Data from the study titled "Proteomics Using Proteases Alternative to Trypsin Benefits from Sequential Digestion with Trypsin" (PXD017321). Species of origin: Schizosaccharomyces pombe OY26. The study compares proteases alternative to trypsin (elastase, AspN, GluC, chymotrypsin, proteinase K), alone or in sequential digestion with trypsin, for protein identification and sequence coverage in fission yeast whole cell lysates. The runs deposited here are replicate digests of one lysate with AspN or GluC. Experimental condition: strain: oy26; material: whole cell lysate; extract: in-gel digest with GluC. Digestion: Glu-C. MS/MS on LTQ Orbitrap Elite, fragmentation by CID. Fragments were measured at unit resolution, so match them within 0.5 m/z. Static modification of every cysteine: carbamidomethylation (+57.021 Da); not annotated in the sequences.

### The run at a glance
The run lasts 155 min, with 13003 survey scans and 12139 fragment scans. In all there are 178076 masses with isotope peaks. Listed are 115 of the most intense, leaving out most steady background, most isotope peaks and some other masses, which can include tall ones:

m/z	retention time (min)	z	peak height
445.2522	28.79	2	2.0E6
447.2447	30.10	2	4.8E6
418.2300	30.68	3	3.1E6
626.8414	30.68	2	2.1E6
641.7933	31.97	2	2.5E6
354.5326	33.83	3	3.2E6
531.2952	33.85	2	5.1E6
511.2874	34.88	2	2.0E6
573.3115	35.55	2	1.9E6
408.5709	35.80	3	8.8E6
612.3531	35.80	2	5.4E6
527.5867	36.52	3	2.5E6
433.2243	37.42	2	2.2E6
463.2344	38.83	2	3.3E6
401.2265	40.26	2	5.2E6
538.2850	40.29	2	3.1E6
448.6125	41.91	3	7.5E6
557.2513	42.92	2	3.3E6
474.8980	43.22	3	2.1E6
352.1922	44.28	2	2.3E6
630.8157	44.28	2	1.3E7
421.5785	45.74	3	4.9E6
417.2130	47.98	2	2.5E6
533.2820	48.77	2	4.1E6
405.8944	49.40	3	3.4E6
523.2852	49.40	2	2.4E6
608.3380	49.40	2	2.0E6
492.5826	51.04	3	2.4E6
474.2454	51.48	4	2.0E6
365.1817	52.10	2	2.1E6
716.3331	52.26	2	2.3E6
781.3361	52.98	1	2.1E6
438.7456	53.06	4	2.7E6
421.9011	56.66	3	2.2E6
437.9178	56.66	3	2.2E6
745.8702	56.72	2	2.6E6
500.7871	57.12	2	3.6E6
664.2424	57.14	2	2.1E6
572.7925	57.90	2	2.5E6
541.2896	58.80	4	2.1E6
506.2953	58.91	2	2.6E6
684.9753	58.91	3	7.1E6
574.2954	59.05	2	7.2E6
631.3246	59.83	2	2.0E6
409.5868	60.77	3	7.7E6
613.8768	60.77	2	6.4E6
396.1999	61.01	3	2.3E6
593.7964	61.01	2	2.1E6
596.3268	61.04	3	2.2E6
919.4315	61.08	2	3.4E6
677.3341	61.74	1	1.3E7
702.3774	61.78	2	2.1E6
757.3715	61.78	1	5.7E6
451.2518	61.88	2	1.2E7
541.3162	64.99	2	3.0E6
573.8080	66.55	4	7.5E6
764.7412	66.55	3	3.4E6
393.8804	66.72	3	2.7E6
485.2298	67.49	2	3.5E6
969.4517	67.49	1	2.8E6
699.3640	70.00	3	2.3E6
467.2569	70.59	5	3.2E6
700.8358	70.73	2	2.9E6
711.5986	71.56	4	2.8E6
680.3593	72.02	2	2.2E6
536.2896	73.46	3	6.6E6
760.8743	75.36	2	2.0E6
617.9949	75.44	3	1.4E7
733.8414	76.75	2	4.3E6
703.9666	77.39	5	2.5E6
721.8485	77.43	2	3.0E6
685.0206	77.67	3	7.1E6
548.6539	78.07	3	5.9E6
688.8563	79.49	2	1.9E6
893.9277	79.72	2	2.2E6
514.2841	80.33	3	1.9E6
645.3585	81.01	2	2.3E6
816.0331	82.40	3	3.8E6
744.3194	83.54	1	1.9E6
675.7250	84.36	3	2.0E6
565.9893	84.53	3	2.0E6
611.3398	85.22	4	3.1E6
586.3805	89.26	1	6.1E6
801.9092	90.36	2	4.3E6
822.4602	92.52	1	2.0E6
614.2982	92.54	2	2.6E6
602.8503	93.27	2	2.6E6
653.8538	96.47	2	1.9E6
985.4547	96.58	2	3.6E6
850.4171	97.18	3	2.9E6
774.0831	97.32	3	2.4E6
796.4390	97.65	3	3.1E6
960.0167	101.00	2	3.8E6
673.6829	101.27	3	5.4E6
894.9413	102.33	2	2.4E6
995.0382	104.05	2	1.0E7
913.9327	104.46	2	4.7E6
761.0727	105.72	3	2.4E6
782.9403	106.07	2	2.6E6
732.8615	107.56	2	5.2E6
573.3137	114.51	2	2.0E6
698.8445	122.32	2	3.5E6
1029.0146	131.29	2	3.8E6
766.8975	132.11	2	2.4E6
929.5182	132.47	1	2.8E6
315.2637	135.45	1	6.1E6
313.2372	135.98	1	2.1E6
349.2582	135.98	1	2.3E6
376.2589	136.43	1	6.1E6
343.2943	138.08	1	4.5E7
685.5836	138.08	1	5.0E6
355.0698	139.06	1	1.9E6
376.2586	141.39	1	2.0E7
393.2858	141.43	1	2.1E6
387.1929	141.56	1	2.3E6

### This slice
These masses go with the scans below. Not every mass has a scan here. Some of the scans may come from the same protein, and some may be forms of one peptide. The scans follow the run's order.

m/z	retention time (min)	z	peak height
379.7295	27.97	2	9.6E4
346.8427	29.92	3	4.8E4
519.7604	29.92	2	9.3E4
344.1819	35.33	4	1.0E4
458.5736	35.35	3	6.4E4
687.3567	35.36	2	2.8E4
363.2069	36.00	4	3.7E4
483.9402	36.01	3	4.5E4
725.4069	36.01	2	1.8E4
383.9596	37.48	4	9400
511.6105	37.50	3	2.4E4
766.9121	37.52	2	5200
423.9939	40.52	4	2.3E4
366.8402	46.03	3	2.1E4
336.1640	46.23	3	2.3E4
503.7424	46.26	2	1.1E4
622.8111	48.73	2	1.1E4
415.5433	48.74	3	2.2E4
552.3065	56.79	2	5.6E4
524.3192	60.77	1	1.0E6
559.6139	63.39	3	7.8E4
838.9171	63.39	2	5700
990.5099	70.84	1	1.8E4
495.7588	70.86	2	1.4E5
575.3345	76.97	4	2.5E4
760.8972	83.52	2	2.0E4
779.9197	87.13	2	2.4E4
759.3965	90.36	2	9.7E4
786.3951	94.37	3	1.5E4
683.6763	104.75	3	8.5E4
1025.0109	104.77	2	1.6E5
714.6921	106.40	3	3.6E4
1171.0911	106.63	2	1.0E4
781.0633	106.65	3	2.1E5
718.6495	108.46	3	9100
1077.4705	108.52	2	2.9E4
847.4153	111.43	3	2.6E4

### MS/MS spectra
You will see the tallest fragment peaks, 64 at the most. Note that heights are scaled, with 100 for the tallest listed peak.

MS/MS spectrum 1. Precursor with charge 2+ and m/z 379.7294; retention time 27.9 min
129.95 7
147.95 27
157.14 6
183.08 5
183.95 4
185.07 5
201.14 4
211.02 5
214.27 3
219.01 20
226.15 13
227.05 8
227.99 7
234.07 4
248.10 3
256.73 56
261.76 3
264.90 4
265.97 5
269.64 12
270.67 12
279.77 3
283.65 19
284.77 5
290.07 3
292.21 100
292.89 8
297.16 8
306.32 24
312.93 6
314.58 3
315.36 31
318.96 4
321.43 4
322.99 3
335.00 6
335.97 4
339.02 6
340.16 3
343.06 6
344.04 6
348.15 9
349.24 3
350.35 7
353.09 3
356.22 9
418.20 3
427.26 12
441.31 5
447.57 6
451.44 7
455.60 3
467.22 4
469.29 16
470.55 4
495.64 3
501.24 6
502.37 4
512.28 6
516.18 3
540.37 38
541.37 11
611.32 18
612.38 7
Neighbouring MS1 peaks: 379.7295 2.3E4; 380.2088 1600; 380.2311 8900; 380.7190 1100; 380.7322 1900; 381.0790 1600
Identified fragments:
* 129.95 = y1-H2O
* 147.95 = y1
* 211.02 = b2-NH3
* 219.01 = y2
* 270.67 = b5^2
* 290.07 = y3
* 306.32 = b6^2
* 356.22 = b3
* 469.29 = b4
* 540.37 = b5
* 541.37 = b5 13C
* 611.32 = b6
* 612.38 = b6 13C
Candidates, best first: {"RAKLAAE": "75%"}

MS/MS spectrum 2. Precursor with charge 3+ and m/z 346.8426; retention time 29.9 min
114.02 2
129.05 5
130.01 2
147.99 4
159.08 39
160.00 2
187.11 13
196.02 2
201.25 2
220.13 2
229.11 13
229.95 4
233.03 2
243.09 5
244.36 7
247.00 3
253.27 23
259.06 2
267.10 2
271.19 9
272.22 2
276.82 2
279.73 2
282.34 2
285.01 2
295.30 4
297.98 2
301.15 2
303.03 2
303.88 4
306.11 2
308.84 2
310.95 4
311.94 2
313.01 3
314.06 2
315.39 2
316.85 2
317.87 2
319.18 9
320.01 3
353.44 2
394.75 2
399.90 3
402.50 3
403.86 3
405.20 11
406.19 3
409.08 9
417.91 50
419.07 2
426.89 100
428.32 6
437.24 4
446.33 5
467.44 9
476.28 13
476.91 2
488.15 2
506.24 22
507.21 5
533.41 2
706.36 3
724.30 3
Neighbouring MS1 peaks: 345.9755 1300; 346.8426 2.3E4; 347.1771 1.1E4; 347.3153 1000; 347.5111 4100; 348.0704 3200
Identified fragments:
* 147.99 = y1
* 159.08 = a2
* 187.11 = b2
* 319.18 = y5^2
* 405.20 = y3
* 406.19 = y3 13C
* 417.91 = y7-H2O^2
* 426.89 = y7^2
* 446.33 = b8^2
* 467.44 = y8-H2O^2
* 476.28 = y8^2
* 506.24 = y4
* 507.21 = y4 13C
* 533.41 = b5
* 724.30 = y6
Candidates, best first: {"SVKSMTKEE": "99%"}

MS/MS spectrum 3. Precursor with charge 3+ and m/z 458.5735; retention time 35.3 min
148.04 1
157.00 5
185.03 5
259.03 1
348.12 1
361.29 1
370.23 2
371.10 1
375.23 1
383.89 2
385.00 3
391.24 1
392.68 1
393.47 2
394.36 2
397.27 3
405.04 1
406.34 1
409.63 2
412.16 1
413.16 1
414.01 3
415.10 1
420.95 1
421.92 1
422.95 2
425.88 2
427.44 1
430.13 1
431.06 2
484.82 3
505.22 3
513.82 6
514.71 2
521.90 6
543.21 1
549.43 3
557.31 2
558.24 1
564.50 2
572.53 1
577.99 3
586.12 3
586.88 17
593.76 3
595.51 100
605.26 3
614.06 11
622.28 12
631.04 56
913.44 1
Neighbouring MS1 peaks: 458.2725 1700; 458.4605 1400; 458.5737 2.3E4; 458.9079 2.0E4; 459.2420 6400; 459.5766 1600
Identified fragments:
* 157.00 = a2
* 185.03 = b2
* 393.47 = y6^2
* 484.82 = b8^2
* 513.82 = y8^2
* 549.43 = b9^2
* 595.51 = y9^2
* 614.06 = b10^2
* 622.28 = y10-NH3^2 or y10-H2O^2
* 631.04 = y10^2
Candidates, best first: {"LAYLKKNHEEE": "99%"}

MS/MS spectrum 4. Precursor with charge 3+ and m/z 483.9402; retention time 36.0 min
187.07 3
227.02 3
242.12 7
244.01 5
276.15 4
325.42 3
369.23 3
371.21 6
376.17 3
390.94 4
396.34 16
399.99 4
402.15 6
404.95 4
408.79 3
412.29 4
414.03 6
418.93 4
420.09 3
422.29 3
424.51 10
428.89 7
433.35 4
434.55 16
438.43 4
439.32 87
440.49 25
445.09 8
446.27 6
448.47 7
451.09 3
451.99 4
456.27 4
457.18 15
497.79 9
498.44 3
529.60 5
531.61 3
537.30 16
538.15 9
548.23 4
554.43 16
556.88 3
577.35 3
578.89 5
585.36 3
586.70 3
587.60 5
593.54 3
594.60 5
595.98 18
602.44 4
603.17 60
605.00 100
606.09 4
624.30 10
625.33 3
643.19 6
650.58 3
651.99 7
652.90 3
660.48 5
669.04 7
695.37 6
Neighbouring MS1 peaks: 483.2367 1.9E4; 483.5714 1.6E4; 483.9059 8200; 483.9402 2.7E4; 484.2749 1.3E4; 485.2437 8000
Identified fragments:
* 242.12 = b2
* 276.15 = y2
* 439.32 = b4-NH3
* 440.49 = b4-NH3 13C
* 456.27 = b4
* 497.79 = y9^2
* 554.43 = y10^2
* 595.98 = y11-H2O^2
* 605.00 = y11^2
* 624.30 = y5
* 625.33 = y5 13C
* 695.37 = y6
Candidates, best first: {"LKTLGNKAYGQKE": "99%"}

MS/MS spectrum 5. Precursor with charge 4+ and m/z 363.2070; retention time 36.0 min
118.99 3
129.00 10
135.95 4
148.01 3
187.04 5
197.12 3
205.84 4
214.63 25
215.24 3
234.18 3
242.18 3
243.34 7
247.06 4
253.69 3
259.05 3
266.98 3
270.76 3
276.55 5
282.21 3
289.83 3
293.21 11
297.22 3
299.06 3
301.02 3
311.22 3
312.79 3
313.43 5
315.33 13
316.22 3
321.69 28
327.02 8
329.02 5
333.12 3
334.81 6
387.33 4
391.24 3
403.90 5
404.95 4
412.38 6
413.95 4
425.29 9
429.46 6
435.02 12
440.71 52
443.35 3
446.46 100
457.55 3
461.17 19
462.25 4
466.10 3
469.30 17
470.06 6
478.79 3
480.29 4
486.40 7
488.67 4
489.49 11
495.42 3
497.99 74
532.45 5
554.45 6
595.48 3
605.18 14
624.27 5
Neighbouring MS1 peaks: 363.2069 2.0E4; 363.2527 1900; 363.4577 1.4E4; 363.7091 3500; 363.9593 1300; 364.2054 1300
Same neutral mass as scan 4, at another charge and at about the same time. The peaks in common include scan 4's b2, y5, y9^2 and y11^2.
Identified fragments:
* 148.01 = y1
* 242.18 = b2
* 315.33 = a3
* 435.02 = b12^3
* 446.46 = y12^3
* 461.17 = y4
* 462.25 = y4 13C
* 469.30 = y8^2
* 497.99 = y9^2
* 605.18 = y11^2
* 624.27 = y5
Candidates, best first: {"LKTLGNKAYGQKE": "99%"}

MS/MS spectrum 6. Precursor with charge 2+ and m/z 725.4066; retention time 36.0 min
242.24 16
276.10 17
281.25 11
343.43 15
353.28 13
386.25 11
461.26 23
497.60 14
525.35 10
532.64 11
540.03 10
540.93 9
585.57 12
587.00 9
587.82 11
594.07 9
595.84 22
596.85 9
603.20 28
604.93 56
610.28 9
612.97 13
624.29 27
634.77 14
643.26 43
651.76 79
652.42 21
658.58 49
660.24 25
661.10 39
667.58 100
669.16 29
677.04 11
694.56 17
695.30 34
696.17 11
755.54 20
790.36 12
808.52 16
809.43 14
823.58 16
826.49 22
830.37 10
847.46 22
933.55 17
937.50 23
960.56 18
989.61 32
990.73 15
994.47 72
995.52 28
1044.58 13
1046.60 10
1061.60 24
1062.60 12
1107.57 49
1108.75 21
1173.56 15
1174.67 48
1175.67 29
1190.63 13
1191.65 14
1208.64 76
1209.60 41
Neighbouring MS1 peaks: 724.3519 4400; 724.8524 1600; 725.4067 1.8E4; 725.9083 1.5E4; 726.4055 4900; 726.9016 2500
The same neutral mass as scan 4, at another charge and at about the same time. Recurring here: that scan's b2, y2, y5, y6 and y11^2.
Identified fragments:
* 242.24 = b2
* 276.10 = y2
* 386.25 = y3-H2O
* 461.26 = y4
* 604.93 = y11^2
* 610.28 = b6-NH3
* 624.29 = y5
* 669.16 = y12^2
* 695.30 = y6
* 696.17 = y6 13C
* 755.54 = b7
* 808.52 = b8-H2O
* 823.58 = y7
* 826.49 = b8
* 937.50 = y8
* 989.61 = b9
* 990.73 = b9 13C
* 994.47 = y9
* 995.52 = y9 13C
* 1046.60 = b10
* 1107.57 = y10
* 1108.75 = y10 13C
* 1174.67 = b11
* 1175.67 = b11 13C
* 1190.63 = y11-H2O
* 1191.65 = y11-NH3
* 1208.64 = y11
* 1209.60 = y11 13C
Candidates, best first: {"LKTLGNKAYGQKE": "99%"}

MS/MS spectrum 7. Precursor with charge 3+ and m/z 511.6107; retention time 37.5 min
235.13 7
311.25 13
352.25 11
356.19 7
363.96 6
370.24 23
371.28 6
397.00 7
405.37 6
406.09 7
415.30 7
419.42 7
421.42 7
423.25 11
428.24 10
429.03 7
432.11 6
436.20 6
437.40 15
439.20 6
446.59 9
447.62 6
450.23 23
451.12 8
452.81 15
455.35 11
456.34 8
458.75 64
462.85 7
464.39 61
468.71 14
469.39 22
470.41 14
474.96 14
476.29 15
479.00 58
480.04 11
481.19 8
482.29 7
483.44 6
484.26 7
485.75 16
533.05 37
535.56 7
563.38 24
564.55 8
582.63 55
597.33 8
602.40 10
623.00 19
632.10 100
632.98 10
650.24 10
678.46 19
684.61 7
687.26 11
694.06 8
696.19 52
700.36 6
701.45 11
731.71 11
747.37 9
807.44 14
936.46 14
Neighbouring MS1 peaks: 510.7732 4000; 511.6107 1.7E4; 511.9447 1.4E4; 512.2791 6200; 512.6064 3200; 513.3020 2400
Identified fragments:
* 235.13 = y2
* 352.25 = b4-H2O
* 363.96 = b7^2
* 370.24 = b4
* 371.28 = b4 13C
* 419.42 = b8-H2O^2
* 428.24 = b8^2
* 450.23 = y4
* 451.12 = y4 13C
* 464.39 = y12^3
* 468.71 = y8^2
* 469.39 = b5
* 485.75 = b9^2
* 533.05 = y9^2
* 563.38 = y5
* 564.55 = y5 13C
* 582.63 = y10^2
* 597.33 = b6 or b11-H2O^2
* 623.00 = y11-H2O^2
* 632.10 = y11^2
* 650.24 = b12^2
* 678.46 = y6
* 696.19 = y12^2
* 731.71 = y13^2
* 807.44 = y7
* 936.46 = y8
Candidates, best first: {"AAKVVKEEDLKSSE": "99%"}

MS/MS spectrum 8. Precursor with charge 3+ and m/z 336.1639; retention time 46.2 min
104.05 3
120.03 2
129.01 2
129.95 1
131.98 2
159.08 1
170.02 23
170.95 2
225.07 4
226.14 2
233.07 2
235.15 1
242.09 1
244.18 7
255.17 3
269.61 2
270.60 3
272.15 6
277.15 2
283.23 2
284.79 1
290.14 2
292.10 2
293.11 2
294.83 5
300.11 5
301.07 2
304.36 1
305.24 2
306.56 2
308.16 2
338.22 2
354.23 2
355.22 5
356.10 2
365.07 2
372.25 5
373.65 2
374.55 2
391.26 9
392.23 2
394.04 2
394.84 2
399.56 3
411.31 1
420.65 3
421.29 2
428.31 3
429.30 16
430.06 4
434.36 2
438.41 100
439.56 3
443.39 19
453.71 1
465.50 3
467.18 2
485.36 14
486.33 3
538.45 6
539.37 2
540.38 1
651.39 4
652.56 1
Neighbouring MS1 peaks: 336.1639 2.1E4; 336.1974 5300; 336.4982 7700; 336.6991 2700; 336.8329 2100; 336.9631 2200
Identified fragments:
* 391.26 = y3
* 392.23 = y3 13C
* 394.84 = y6^2
* 429.30 = y7-H2O^2
* 438.41 = y7^2
* 538.45 = y4
* 539.37 = y4 13C
* 651.39 = y5
* 652.56 = y5 13C
Candidates, best first: {"MSHLFSRE": "99%"}

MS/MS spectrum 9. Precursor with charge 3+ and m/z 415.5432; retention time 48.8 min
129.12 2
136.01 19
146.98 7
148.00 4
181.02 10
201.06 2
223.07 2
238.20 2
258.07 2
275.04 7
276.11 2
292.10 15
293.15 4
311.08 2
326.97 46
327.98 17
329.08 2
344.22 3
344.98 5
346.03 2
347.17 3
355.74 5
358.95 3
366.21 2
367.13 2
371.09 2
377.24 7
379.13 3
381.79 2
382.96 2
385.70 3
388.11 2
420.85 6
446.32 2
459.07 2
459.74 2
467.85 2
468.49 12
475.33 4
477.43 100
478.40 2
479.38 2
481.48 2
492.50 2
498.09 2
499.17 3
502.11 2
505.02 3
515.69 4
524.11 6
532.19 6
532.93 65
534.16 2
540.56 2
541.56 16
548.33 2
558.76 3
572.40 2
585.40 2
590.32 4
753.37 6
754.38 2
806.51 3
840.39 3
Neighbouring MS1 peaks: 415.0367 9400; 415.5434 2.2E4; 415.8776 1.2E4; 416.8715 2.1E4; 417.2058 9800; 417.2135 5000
Identified fragments:
* 136.01 = imm Y
* 292.10 = b2
* 347.17 = y3
* 385.70 = b6^2
* 420.85 = y7^2
* 468.49 = y8-H2O^2
* 475.33 = y4
* 477.43 = y8^2
* 541.56 = y9^2
* 590.32 = y5
* 753.37 = y6
* 754.38 = y6 13C
* 840.39 = y7
Candidates, best first: {"YQLSYDKAKE": "99%"}

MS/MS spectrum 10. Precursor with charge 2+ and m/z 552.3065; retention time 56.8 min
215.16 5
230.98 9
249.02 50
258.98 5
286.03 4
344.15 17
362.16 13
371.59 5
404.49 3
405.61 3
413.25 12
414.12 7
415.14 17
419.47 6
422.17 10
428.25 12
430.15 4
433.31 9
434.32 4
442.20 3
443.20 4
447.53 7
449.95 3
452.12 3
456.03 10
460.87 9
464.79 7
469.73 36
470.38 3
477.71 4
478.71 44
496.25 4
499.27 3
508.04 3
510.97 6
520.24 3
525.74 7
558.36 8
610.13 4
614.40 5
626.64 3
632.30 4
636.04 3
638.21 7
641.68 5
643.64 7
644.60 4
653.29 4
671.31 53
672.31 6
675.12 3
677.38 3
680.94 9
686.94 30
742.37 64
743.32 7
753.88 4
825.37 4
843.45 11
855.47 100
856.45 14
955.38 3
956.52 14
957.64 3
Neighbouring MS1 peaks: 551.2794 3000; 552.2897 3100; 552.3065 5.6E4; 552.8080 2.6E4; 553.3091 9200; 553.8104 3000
Identified fragments:
* 230.98 = y2-H2O
* 249.02 = y2
* 344.15 = y3-H2O
* 362.16 = y3
* 413.25 = b4-NH3
* 415.14 = y4-H2O
* 428.25 = b8^2
* 430.15 = b4
* 433.31 = y4
* 478.71 = b9^2
* 558.36 = b5
* 653.29 = b6-H2O
* 671.31 = b6
* 672.31 = b6 13C
* 742.37 = b7
* 743.32 = b7 13C
* 855.47 = b8
* 856.45 = b8 13C
* 956.52 = b9
* 957.64 = b9 13C
Candidates, best first: {"ATRTQIALTE": "99%"}

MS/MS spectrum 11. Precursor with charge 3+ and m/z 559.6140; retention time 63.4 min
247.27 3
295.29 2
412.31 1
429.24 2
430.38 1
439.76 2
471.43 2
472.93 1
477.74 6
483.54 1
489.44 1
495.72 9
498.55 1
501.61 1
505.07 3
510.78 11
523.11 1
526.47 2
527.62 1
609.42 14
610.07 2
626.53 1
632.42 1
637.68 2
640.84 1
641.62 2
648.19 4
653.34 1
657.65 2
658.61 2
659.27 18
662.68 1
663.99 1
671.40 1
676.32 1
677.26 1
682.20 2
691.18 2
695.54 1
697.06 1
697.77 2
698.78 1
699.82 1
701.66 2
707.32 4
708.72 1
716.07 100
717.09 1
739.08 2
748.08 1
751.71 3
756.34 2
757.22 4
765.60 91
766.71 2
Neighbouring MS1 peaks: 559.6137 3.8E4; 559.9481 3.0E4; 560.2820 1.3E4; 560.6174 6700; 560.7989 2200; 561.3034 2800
Identified fragments:
* 247.27 = y2
* 439.76 = b12^3
* 477.74 = b13^3
* 510.78 = b14^3
* 609.42 = b11^2
* 659.27 = b12^2
* 716.07 = b13^2
* 765.60 = b14^2
Candidates, best first: {"MKDLRNVSTGDVNVE": "99%"}

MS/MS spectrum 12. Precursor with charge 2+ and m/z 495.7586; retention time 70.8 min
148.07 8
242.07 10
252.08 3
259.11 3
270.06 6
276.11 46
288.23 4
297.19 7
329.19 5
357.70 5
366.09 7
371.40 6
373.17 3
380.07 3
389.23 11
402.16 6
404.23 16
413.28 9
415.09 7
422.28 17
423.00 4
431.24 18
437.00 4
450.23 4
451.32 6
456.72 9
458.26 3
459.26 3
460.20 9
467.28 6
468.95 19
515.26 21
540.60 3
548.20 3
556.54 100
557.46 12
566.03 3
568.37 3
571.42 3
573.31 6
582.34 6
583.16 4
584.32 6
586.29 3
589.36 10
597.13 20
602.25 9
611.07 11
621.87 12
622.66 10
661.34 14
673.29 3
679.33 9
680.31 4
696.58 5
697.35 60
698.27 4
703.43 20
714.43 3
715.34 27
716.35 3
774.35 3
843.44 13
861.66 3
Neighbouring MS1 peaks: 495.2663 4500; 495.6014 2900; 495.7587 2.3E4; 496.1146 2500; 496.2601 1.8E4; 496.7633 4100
Identified fragments:
* 148.07 = y1
* 259.11 = y2-NH3
* 270.06 = b3-H2O
* 276.11 = y2
* 288.23 = b3
* 389.23 = y3
* 402.16 = b4
* 422.28 = b8^2 or y8-H2O^2
* 431.24 = y8^2
* 458.26 = y4-H2O
* 459.26 = y4-NH3
* 515.26 = b5
* 571.42 = y5-H2O
* 584.32 = b6-H2O
* 589.36 = y5
* 602.25 = b6
* 697.35 = b7-H2O
* 703.43 = y6
* 715.34 = b7
* 716.35 = b7 13C
* 774.35 = y7
* 843.44 = b8
Candidates, best first: {"[Acetyl]-SSANLSIKE": "99%"}

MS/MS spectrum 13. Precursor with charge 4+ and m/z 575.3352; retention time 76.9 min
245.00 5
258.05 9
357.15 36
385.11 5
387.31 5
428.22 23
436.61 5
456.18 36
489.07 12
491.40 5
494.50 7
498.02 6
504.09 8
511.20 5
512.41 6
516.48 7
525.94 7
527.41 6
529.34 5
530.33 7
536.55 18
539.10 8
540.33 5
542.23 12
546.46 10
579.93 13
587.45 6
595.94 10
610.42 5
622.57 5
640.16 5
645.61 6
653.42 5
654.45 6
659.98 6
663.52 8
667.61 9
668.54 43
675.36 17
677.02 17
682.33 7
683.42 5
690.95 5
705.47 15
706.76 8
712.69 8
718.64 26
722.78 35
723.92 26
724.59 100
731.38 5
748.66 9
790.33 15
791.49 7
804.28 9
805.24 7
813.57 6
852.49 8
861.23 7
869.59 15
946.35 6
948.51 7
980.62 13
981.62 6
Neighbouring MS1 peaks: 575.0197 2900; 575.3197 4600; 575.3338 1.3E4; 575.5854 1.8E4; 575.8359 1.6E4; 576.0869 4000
Identified fragments:
* 258.05 = y2-H2O
* 542.23 = b15^3
* 579.93 = b16^3
* 595.94 = y11^2
* 659.98 = y12^2
* 667.61 = y18^3
* 675.36 = y6
* 677.02 = b12^2
* 705.47 = b13^2 or y19^3
* 724.59 = y13^2
* 790.33 = y7
* 791.49 = y7 13C
* 946.35 = y9
* 980.62 = b9
* 981.62 = b9 13C
Candidates, best first: {"KGIARLVIEKPFGVDLKSAQE": "99%"}

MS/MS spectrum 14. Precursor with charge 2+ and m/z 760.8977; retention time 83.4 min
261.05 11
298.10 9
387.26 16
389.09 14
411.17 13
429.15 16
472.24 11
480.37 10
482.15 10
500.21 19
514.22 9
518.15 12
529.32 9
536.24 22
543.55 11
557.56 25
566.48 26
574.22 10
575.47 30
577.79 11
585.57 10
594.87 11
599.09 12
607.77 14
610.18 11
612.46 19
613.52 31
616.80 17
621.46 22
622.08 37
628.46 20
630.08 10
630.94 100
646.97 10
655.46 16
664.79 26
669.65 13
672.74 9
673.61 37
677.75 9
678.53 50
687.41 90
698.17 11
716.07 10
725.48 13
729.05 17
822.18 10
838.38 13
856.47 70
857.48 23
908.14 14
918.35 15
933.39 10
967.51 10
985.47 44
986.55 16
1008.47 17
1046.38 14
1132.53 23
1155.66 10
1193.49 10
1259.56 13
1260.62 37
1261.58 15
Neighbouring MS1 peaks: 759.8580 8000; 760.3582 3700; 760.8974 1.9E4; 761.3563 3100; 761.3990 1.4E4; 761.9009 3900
Identified fragments:
* 261.05 = y2
* 389.09 = y3
* 411.17 = b4-H2O
* 429.15 = b4
* 518.15 = y4-H2O
* 529.32 = a5
* 536.24 = y4
* 628.46 = b6
* 630.94 = b11^2
* 687.41 = b12^2
* 725.48 = b7-H2O
* 838.38 = b8-H2O
* 856.47 = b8
* 857.48 = b8 13C
* 967.51 = b9-H2O
* 985.47 = b9
* 986.55 = b9 13C
* 1132.53 = b10
* 1193.49 = y10
* 1260.62 = b11
* 1261.58 = b11 13C
Candidates, best first: {"LTLTKADLEM[Oxidation]QIE": "99%"}

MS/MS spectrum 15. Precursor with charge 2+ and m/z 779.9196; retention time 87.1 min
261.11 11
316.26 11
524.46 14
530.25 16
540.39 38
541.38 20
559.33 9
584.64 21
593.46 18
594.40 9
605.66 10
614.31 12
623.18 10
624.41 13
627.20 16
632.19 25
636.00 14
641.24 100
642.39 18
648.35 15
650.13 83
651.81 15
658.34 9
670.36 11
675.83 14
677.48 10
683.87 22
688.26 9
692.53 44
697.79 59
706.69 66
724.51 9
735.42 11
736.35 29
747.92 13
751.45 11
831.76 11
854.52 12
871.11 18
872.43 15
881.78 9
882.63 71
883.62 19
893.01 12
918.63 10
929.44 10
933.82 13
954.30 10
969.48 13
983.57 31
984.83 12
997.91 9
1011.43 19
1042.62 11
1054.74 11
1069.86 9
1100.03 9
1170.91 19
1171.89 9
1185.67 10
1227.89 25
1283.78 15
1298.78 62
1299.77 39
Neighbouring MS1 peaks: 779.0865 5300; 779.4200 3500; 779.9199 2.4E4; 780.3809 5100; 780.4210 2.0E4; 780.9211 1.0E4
Identified fragments:
* 261.11 = y2
* 540.39 = b5
* 624.41 = b6-NH3
* 641.24 = b6
* 642.39 = b6 13C
* 650.13 = b12^2
* 677.48 = y6
* 706.69 = b13^2
* 751.45 = b7-H2O
* 882.63 = b8
* 883.62 = b8 13C
* 918.63 = y8
* 983.57 = b9
* 1227.89 = b11
* 1298.78 = b12
* 1299.77 = b12 13C
Candidates, best first: {"KQLGLTQITDEAIE": "99%"}

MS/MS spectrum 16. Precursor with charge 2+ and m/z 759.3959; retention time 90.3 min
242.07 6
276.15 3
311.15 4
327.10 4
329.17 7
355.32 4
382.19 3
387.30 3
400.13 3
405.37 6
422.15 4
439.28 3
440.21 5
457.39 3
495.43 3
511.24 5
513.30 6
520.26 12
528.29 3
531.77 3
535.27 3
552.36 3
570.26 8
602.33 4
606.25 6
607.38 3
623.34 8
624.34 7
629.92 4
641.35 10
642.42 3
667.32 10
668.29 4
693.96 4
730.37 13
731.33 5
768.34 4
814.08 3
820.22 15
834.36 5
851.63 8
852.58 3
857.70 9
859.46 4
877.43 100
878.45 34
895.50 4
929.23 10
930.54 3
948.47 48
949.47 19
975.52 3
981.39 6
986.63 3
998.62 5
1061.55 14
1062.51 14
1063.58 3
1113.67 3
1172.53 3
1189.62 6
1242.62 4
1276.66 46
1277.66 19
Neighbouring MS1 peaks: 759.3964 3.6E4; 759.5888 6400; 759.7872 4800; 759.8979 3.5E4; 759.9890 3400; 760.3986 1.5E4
Identified fragments:
* 242.07 = b2
* 276.15 = y2
* 311.15 = b3-H2O
* 329.17 = b3
* 439.28 = b4-H2O
* 440.21 = b4-NH3
* 520.26 = y4
* 552.36 = b5-H2O
* 570.26 = b5
* 623.34 = b6-H2O
* 641.35 = b6
* 642.42 = b6 13C
* 667.32 = y5
* 668.29 = y5 13C
* 851.63 = b8
* 852.58 = b8 13C
* 859.46 = y7-H2O
* 877.43 = y7
* 878.45 = y7 13C
* 930.54 = y8-H2O
* 948.47 = y8
* 949.47 = y8 13C
* 998.62 = b9
* 1061.55 = y9
* 1113.67 = b10
* 1172.53 = y10-NH3
* 1189.62 = y10
* 1242.62 = b11
* 1276.66 = y11
* 1277.66 = y11 13C
Candidates, best first: {"LQSQLAPLFDEKE": "99%"}

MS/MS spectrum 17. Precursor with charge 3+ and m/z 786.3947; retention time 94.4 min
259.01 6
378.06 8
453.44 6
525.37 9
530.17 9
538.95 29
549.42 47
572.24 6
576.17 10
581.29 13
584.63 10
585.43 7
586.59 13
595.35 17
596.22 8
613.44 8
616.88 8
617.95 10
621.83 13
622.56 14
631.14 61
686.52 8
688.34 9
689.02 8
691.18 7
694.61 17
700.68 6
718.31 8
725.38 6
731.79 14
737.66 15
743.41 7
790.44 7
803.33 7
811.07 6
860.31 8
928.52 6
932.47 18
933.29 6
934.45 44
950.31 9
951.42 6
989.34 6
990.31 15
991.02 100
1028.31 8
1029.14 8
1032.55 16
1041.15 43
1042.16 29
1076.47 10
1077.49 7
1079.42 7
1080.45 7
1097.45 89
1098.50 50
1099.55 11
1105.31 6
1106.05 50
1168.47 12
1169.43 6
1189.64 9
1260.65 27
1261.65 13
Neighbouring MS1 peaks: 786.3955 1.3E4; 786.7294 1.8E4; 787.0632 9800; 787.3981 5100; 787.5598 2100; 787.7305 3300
Identified fragments:
* 259.01 = y2-H2O
* 378.06 = y3
* 538.95 = b10^2
* 549.42 = y9^2
* 576.17 = b5
* 584.63 = y10^2
* 595.35 = b11^2
* 621.83 = b12-H2O^2
* 631.14 = b12^2
* 691.18 = b6
* 694.61 = b19^3
* 725.38 = y6
* 737.66 = b20^3
* 790.44 = b7
* 860.31 = b16^2 or b8-NH3
* 934.45 = b17^2
* 990.31 = b18^2
* 1041.15 = b19^2
* 1076.47 = b10
* 1077.49 = b10 13C
* 1079.42 = y9-H2O
* 1097.45 = y9
* 1098.50 = y9 13C
* 1106.05 = b20^2
* 1168.47 = y10
* 1169.43 = y10 13C
* 1189.64 = b11
* 1260.65 = b12
* 1261.65 = b12 13C
Candidates, best first: {"SFVNKDVSQALAPFKSM[Oxidation]ITEE": "99%"}

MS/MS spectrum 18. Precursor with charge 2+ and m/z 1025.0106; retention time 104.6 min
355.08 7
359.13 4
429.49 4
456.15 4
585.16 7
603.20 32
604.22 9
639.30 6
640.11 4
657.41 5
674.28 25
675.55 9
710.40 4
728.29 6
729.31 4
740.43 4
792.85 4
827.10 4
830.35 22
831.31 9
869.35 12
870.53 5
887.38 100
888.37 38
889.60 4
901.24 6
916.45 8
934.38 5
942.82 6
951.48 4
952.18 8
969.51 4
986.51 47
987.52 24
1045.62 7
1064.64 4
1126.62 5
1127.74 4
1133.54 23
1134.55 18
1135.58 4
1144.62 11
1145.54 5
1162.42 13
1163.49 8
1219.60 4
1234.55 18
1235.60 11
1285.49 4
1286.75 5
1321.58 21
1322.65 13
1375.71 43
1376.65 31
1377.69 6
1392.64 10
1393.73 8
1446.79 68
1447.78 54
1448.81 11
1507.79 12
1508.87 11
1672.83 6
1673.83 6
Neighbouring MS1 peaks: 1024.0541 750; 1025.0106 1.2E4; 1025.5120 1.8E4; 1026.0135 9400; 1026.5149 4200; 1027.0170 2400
Identified fragments:
* 359.13 = y3-H2O
* 585.16 = y5-H2O
* 603.20 = y5
* 604.22 = y5 13C
* 639.30 = b6-H2O
* 657.41 = b6
* 674.28 = y6
* 710.40 = b7-H2O
* 728.29 = b7
* 830.35 = y7
* 831.31 = y7 13C
* 869.35 = y8-H2O
* 870.53 = y8-H2O 13C
* 887.38 = y8
* 888.37 = y8 13C
* 916.45 = b9
* 951.48 = b18^2
* 969.51 = y9-NH3
* 986.51 = y9
* 987.52 = y9 13C
* 1045.62 = b10-H2O
* 1133.54 = y10
* 1134.55 = y10 13C
* 1144.62 = b11-H2O
* 1162.42 = b11
* 1163.49 = b11 13C
* 1219.60 = b12
* 1234.55 = y11
* 1235.60 = y11 13C
* 1321.58 = y12
* 1322.65 = y12 13C
* 1375.71 = b13
* 1376.65 = b13 13C
* 1392.64 = y13
* 1393.73 = y13 13C
* 1446.79 = b14
* 1447.78 = b14 13C
* 1507.79 = y14
* 1508.87 = y14 13C
* 1672.83 = b16
* 1673.83 = b16 13C
Candidates, best first: {"LDSLLDASTFVGRAPEQTE": "99%"}

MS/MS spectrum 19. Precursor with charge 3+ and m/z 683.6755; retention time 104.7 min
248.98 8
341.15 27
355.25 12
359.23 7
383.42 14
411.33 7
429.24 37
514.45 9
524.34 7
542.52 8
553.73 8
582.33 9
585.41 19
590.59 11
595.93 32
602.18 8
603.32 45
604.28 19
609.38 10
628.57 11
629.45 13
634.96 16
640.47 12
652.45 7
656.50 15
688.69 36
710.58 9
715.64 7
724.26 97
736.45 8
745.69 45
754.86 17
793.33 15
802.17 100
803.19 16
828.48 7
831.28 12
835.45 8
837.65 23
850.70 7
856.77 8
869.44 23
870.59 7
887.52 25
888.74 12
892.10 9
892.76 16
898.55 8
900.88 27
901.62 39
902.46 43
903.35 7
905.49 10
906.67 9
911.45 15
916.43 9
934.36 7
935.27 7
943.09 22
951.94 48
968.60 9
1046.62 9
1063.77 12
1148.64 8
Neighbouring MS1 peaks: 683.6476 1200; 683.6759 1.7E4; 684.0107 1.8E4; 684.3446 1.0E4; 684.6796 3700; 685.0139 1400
Same neutral mass as scan 18, at another charge and at about the same time. Shared peaks include that scan's b9, b18^2, y5 and y8.
Identified fragments:
* 248.98 = y2
* 359.23 = y3-H2O
* 411.33 = b4-H2O
* 429.24 = b4
* 524.34 = b5-H2O
* 542.52 = b5
* 603.32 = y5
* 604.28 = y5 13C
* 652.45 = y12-H2O^2
* 688.69 = b13^2
* 724.26 = b14^2
* 802.17 = y15-H2O^2
* 869.44 = y8-H2O
* 870.59 = y8-H2O 13C
* 887.52 = y8
* 892.10 = b17-H2O^2
* 898.55 = b9-H2O
* 900.88 = b17^2
* 911.45 = y17^2
* 916.43 = b9
* 951.94 = b18^2
* 968.60 = y18^2
* 1063.77 = b10
Candidates, best first: {"LDSLLDASTFVGRAPEQTE": "99%"}

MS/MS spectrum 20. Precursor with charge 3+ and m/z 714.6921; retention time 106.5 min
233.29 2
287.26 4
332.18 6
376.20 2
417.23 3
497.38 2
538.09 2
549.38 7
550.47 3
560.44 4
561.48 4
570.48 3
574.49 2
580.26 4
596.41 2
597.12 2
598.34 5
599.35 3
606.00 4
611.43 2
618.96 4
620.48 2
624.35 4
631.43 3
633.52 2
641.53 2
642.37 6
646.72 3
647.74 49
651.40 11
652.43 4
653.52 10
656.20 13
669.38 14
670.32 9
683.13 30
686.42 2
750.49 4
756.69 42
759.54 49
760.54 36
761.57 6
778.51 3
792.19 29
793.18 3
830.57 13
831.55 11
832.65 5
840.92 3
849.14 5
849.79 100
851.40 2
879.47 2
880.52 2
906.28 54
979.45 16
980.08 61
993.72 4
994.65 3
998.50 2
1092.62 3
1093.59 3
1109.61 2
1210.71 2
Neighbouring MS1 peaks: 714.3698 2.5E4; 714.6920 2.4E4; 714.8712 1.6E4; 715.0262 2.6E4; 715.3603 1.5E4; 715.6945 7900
Identified fragments:
* 332.18 = b3
* 647.74 = y11^2
* 653.52 = y17^3
* 683.13 = y12^2
* 756.69 = y13^2
* 792.19 = y14^2
* 849.79 = y15^2
* 906.28 = y7 or b9
* 979.45 = y17^2
Candidates, best first: {"ALFLDAFAGDQSRFARIDE": "99%"}

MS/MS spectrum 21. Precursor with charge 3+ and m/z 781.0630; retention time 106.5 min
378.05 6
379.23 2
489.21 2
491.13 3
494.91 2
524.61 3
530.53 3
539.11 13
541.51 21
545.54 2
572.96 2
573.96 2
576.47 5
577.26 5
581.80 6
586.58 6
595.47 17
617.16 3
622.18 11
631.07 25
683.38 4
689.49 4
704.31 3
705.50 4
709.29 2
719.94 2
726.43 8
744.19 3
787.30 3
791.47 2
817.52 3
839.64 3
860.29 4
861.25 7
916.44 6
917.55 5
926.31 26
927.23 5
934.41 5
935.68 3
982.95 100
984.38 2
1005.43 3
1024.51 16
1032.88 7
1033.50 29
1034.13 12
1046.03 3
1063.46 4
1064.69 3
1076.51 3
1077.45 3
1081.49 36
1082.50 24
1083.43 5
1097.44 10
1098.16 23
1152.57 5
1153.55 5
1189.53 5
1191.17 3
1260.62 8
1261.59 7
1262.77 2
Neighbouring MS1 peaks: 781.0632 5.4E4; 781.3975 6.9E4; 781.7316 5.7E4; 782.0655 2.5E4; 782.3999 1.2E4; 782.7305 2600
Against scan 17, the neutral mass is about 16.00 Da lighter. Shared peaks include that scan's b10, b11, b11^2, b12, b12^2 and y3. Moved by the same mass, divided by the ion's charge: that scan's b17^2 to 926.31, b19^2 to 1033.50, y6 to 709.29, y9 to 1081.49, y9^2 to 541.51.
Identified fragments:
* 378.05 = y3
* 491.13 = y4
* 539.11 = b10^2 or b15-H2O^3
* 541.51 = y9^2
* 595.47 = b11^2
* 622.18 = y5
* 631.07 = b12^2
* 709.29 = y6
* 926.31 = b17^2
* 982.95 = b18^2
* 984.38 = y8
* 1005.43 = b9
* 1024.51 = b19-NH3^2 or b19-H2O^2
* 1033.50 = b19^2
* 1063.46 = y9-H2O
* 1076.51 = b10
* 1081.49 = y9
* 1082.50 = y9 13C
* 1097.44 = b20^2
* 1152.57 = y10
* 1189.53 = b11
* 1260.62 = b12
* 1261.59 = b12 13C
Candidates, best first: {"SFVNKDVSQALAPFKSMITEE": "99%"}

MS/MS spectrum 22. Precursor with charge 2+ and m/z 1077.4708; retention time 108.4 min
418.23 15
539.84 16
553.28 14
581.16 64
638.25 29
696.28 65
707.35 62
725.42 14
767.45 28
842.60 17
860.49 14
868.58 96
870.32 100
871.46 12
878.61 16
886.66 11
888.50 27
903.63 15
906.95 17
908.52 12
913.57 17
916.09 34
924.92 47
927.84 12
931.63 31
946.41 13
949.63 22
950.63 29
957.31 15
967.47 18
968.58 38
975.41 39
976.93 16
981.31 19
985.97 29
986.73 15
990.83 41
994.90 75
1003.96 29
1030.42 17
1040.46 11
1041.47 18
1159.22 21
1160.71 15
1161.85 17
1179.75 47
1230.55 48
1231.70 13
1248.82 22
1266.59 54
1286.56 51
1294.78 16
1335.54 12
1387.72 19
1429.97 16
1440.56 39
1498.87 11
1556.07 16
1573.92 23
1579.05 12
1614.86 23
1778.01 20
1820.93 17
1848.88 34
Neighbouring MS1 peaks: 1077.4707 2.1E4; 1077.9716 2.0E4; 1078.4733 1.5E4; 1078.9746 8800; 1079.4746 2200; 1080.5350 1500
Identified fragments:
* 418.23 = b3
* 539.84 = y10^2
* 553.28 = a4
* 581.16 = b4
* 638.25 = b5
* 696.28 = y6
* 707.35 = b6-H2O
* 725.42 = b6
* 767.45 = y7
* 868.58 = y8
* 870.32 = b7-H2O
* 871.46 = b7-H2O 13C
* 888.50 = b7
* 924.92 = b16^2
* 957.31 = b8-H2O
* 968.58 = b17^2
* 975.41 = b8
* 981.31 = y9
* 990.83 = y18^2
* 1003.96 = b18^2
* 1179.75 = y11
* 1266.59 = y12
* 1286.56 = b11
* 1387.72 = b12
* 1429.97 = y13
* 1498.87 = y14-H2O
* 1573.92 = y15
* 1614.86 = b14
* 1778.01 = b15
* 1820.93 = a16
* 1848.88 = b16
Candidates, best first: {"[Acetyl]-MEDYGSYSTPLTARYASAE": "98%"}

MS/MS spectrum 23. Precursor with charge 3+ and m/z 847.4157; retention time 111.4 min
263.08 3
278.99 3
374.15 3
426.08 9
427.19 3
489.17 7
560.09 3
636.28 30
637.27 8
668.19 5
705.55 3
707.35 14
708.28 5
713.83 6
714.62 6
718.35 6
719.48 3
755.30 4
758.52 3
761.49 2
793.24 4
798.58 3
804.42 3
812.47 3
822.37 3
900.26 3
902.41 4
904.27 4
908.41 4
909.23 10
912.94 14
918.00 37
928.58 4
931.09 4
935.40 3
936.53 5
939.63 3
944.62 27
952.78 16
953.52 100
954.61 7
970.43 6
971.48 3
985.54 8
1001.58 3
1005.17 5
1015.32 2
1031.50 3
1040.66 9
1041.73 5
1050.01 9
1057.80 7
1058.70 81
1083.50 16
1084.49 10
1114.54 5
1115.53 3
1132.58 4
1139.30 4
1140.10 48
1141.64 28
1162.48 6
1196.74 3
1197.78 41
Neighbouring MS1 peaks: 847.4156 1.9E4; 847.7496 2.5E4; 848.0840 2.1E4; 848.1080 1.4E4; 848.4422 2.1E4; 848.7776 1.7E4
Identified fragments:
* 263.08 = y2
* 426.08 = y3
* 427.19 = y3 13C
* 636.28 = y5
* 637.27 = y5 13C
* 707.35 = y6
* 708.28 = y6 13C
* 713.83 = b13^2
* 928.58 = y15^2
* 952.78 = b17^2
* 970.43 = b9
* 971.48 = b9 13C
* 1001.58 = b18^2
* 1083.50 = b10
* 1084.49 = b10 13C
* 1114.54 = y9
* 1115.53 = y9 13C
Candidates, best first: {"GGDNDLIERIKNTPYFAPIYDE": "99%"}

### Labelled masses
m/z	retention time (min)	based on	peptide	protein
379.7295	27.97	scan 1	RAKLAAE (uncertain)	tom70, if the peptide is right
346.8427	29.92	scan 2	SVKSMTKEE	tom70
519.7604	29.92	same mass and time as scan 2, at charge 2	SVKSMTKEE	tom70
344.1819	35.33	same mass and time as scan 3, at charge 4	LAYLKKNHEEE	KRT10 of Homo sapiens (or a close relative), a contaminant
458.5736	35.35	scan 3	LAYLKKNHEEE	KRT10 of Homo sapiens (or a close relative), a contaminant
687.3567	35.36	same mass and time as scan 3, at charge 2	LAYLKKNHEEE	KRT10 of Homo sapiens (or a close relative), a contaminant
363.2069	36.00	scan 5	LKTLGNKAYGQKE	tom70
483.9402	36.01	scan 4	LKTLGNKAYGQKE	tom70
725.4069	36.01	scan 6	LKTLGNKAYGQKE	tom70
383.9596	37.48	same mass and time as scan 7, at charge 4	AAKVVKEEDLKSSE	tom70
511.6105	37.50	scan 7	AAKVVKEEDLKSSE	tom70
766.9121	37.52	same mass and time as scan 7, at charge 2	AAKVVKEEDLKSSE	tom70
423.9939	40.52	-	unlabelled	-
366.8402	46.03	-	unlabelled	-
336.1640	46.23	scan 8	MSHLFSRE	ade8
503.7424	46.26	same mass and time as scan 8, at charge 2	MSHLFSRE	ade8
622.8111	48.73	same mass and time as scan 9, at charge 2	YQLSYDKAKE	tom70
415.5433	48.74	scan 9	YQLSYDKAKE	tom70
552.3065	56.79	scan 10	ATRTQIALTE	tom70
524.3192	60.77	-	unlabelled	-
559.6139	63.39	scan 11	MKDLRNVSTGDVNVE	KRT10 of Homo sapiens (or a close relative), a contaminant
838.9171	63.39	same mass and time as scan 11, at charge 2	MKDLRNVSTGDVNVE	KRT10 of Homo sapiens (or a close relative), a contaminant
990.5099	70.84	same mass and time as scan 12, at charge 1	[Acetyl]-SSANLSIKE	zwf1
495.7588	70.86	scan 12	[Acetyl]-SSANLSIKE	zwf1
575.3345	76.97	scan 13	KGIARLVIEKPFGVDLKSAQE	zwf1
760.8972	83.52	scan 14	LTLTKADLEM[Oxidation]QIE	KRT10 of Homo sapiens (or a close relative), a contaminant
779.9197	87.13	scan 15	KQLGLTQITDEAIE	ade8
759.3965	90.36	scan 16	LQSQLAPLFDEKE	zwf1
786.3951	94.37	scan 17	SFVNKDVSQALAPFKSM[Oxidation]ITEE	ade8
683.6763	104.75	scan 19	LDSLLDASTFVGRAPEQTE	ade8
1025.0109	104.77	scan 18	LDSLLDASTFVGRAPEQTE	ade8
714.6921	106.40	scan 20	ALFLDAFAGDQSRFARIDE	zwf1
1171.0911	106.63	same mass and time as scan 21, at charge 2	SFVNKDVSQALAPFKSMITEE	ade8
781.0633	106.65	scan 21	SFVNKDVSQALAPFKSMITEE	ade8
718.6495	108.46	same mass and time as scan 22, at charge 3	[Acetyl]-MEDYGSYSTPLTARYASAE	ade8
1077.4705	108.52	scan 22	[Acetyl]-MEDYGSYSTPLTARYASAE	ade8
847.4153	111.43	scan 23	GGDNDLIERIKNTPYFAPIYDE	ade8

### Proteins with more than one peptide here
- Scans 2, 4, 5, 6, 7, 9 and 10: 5 peptides of Probable mitochondrial import receptor subunit tom70 (tom70, O14217). These scans cover residues 82-95, 138-146, 154-166, 325-334 and 603-612 of its 625 residues. Scan 1 may belong here too.
- Scans 3, 11 and 14: 3 peptides of Keratin, type I cytoskeletal 10 (KRT10, P13645, Homo sapiens), a common contaminant. These scans cover residues 262-274 and 280-305 of its 584 residues.
- Scans 8, 15, 17, 18, 19, 21, 22 and 23: 6 peptides of Adenylosuccinate lyase (ade8, O60105). These scans cover residues 1-27, 45-58 and 415-476 of its 482 residues.
- Scans 12, 13, 16 and 20: 4 peptides of Glucose-6-phosphate 1-dehydrogenase (zwf1, O00091). These scans cover residues 2-10, 146-179 and 419-437 of its 500 residues.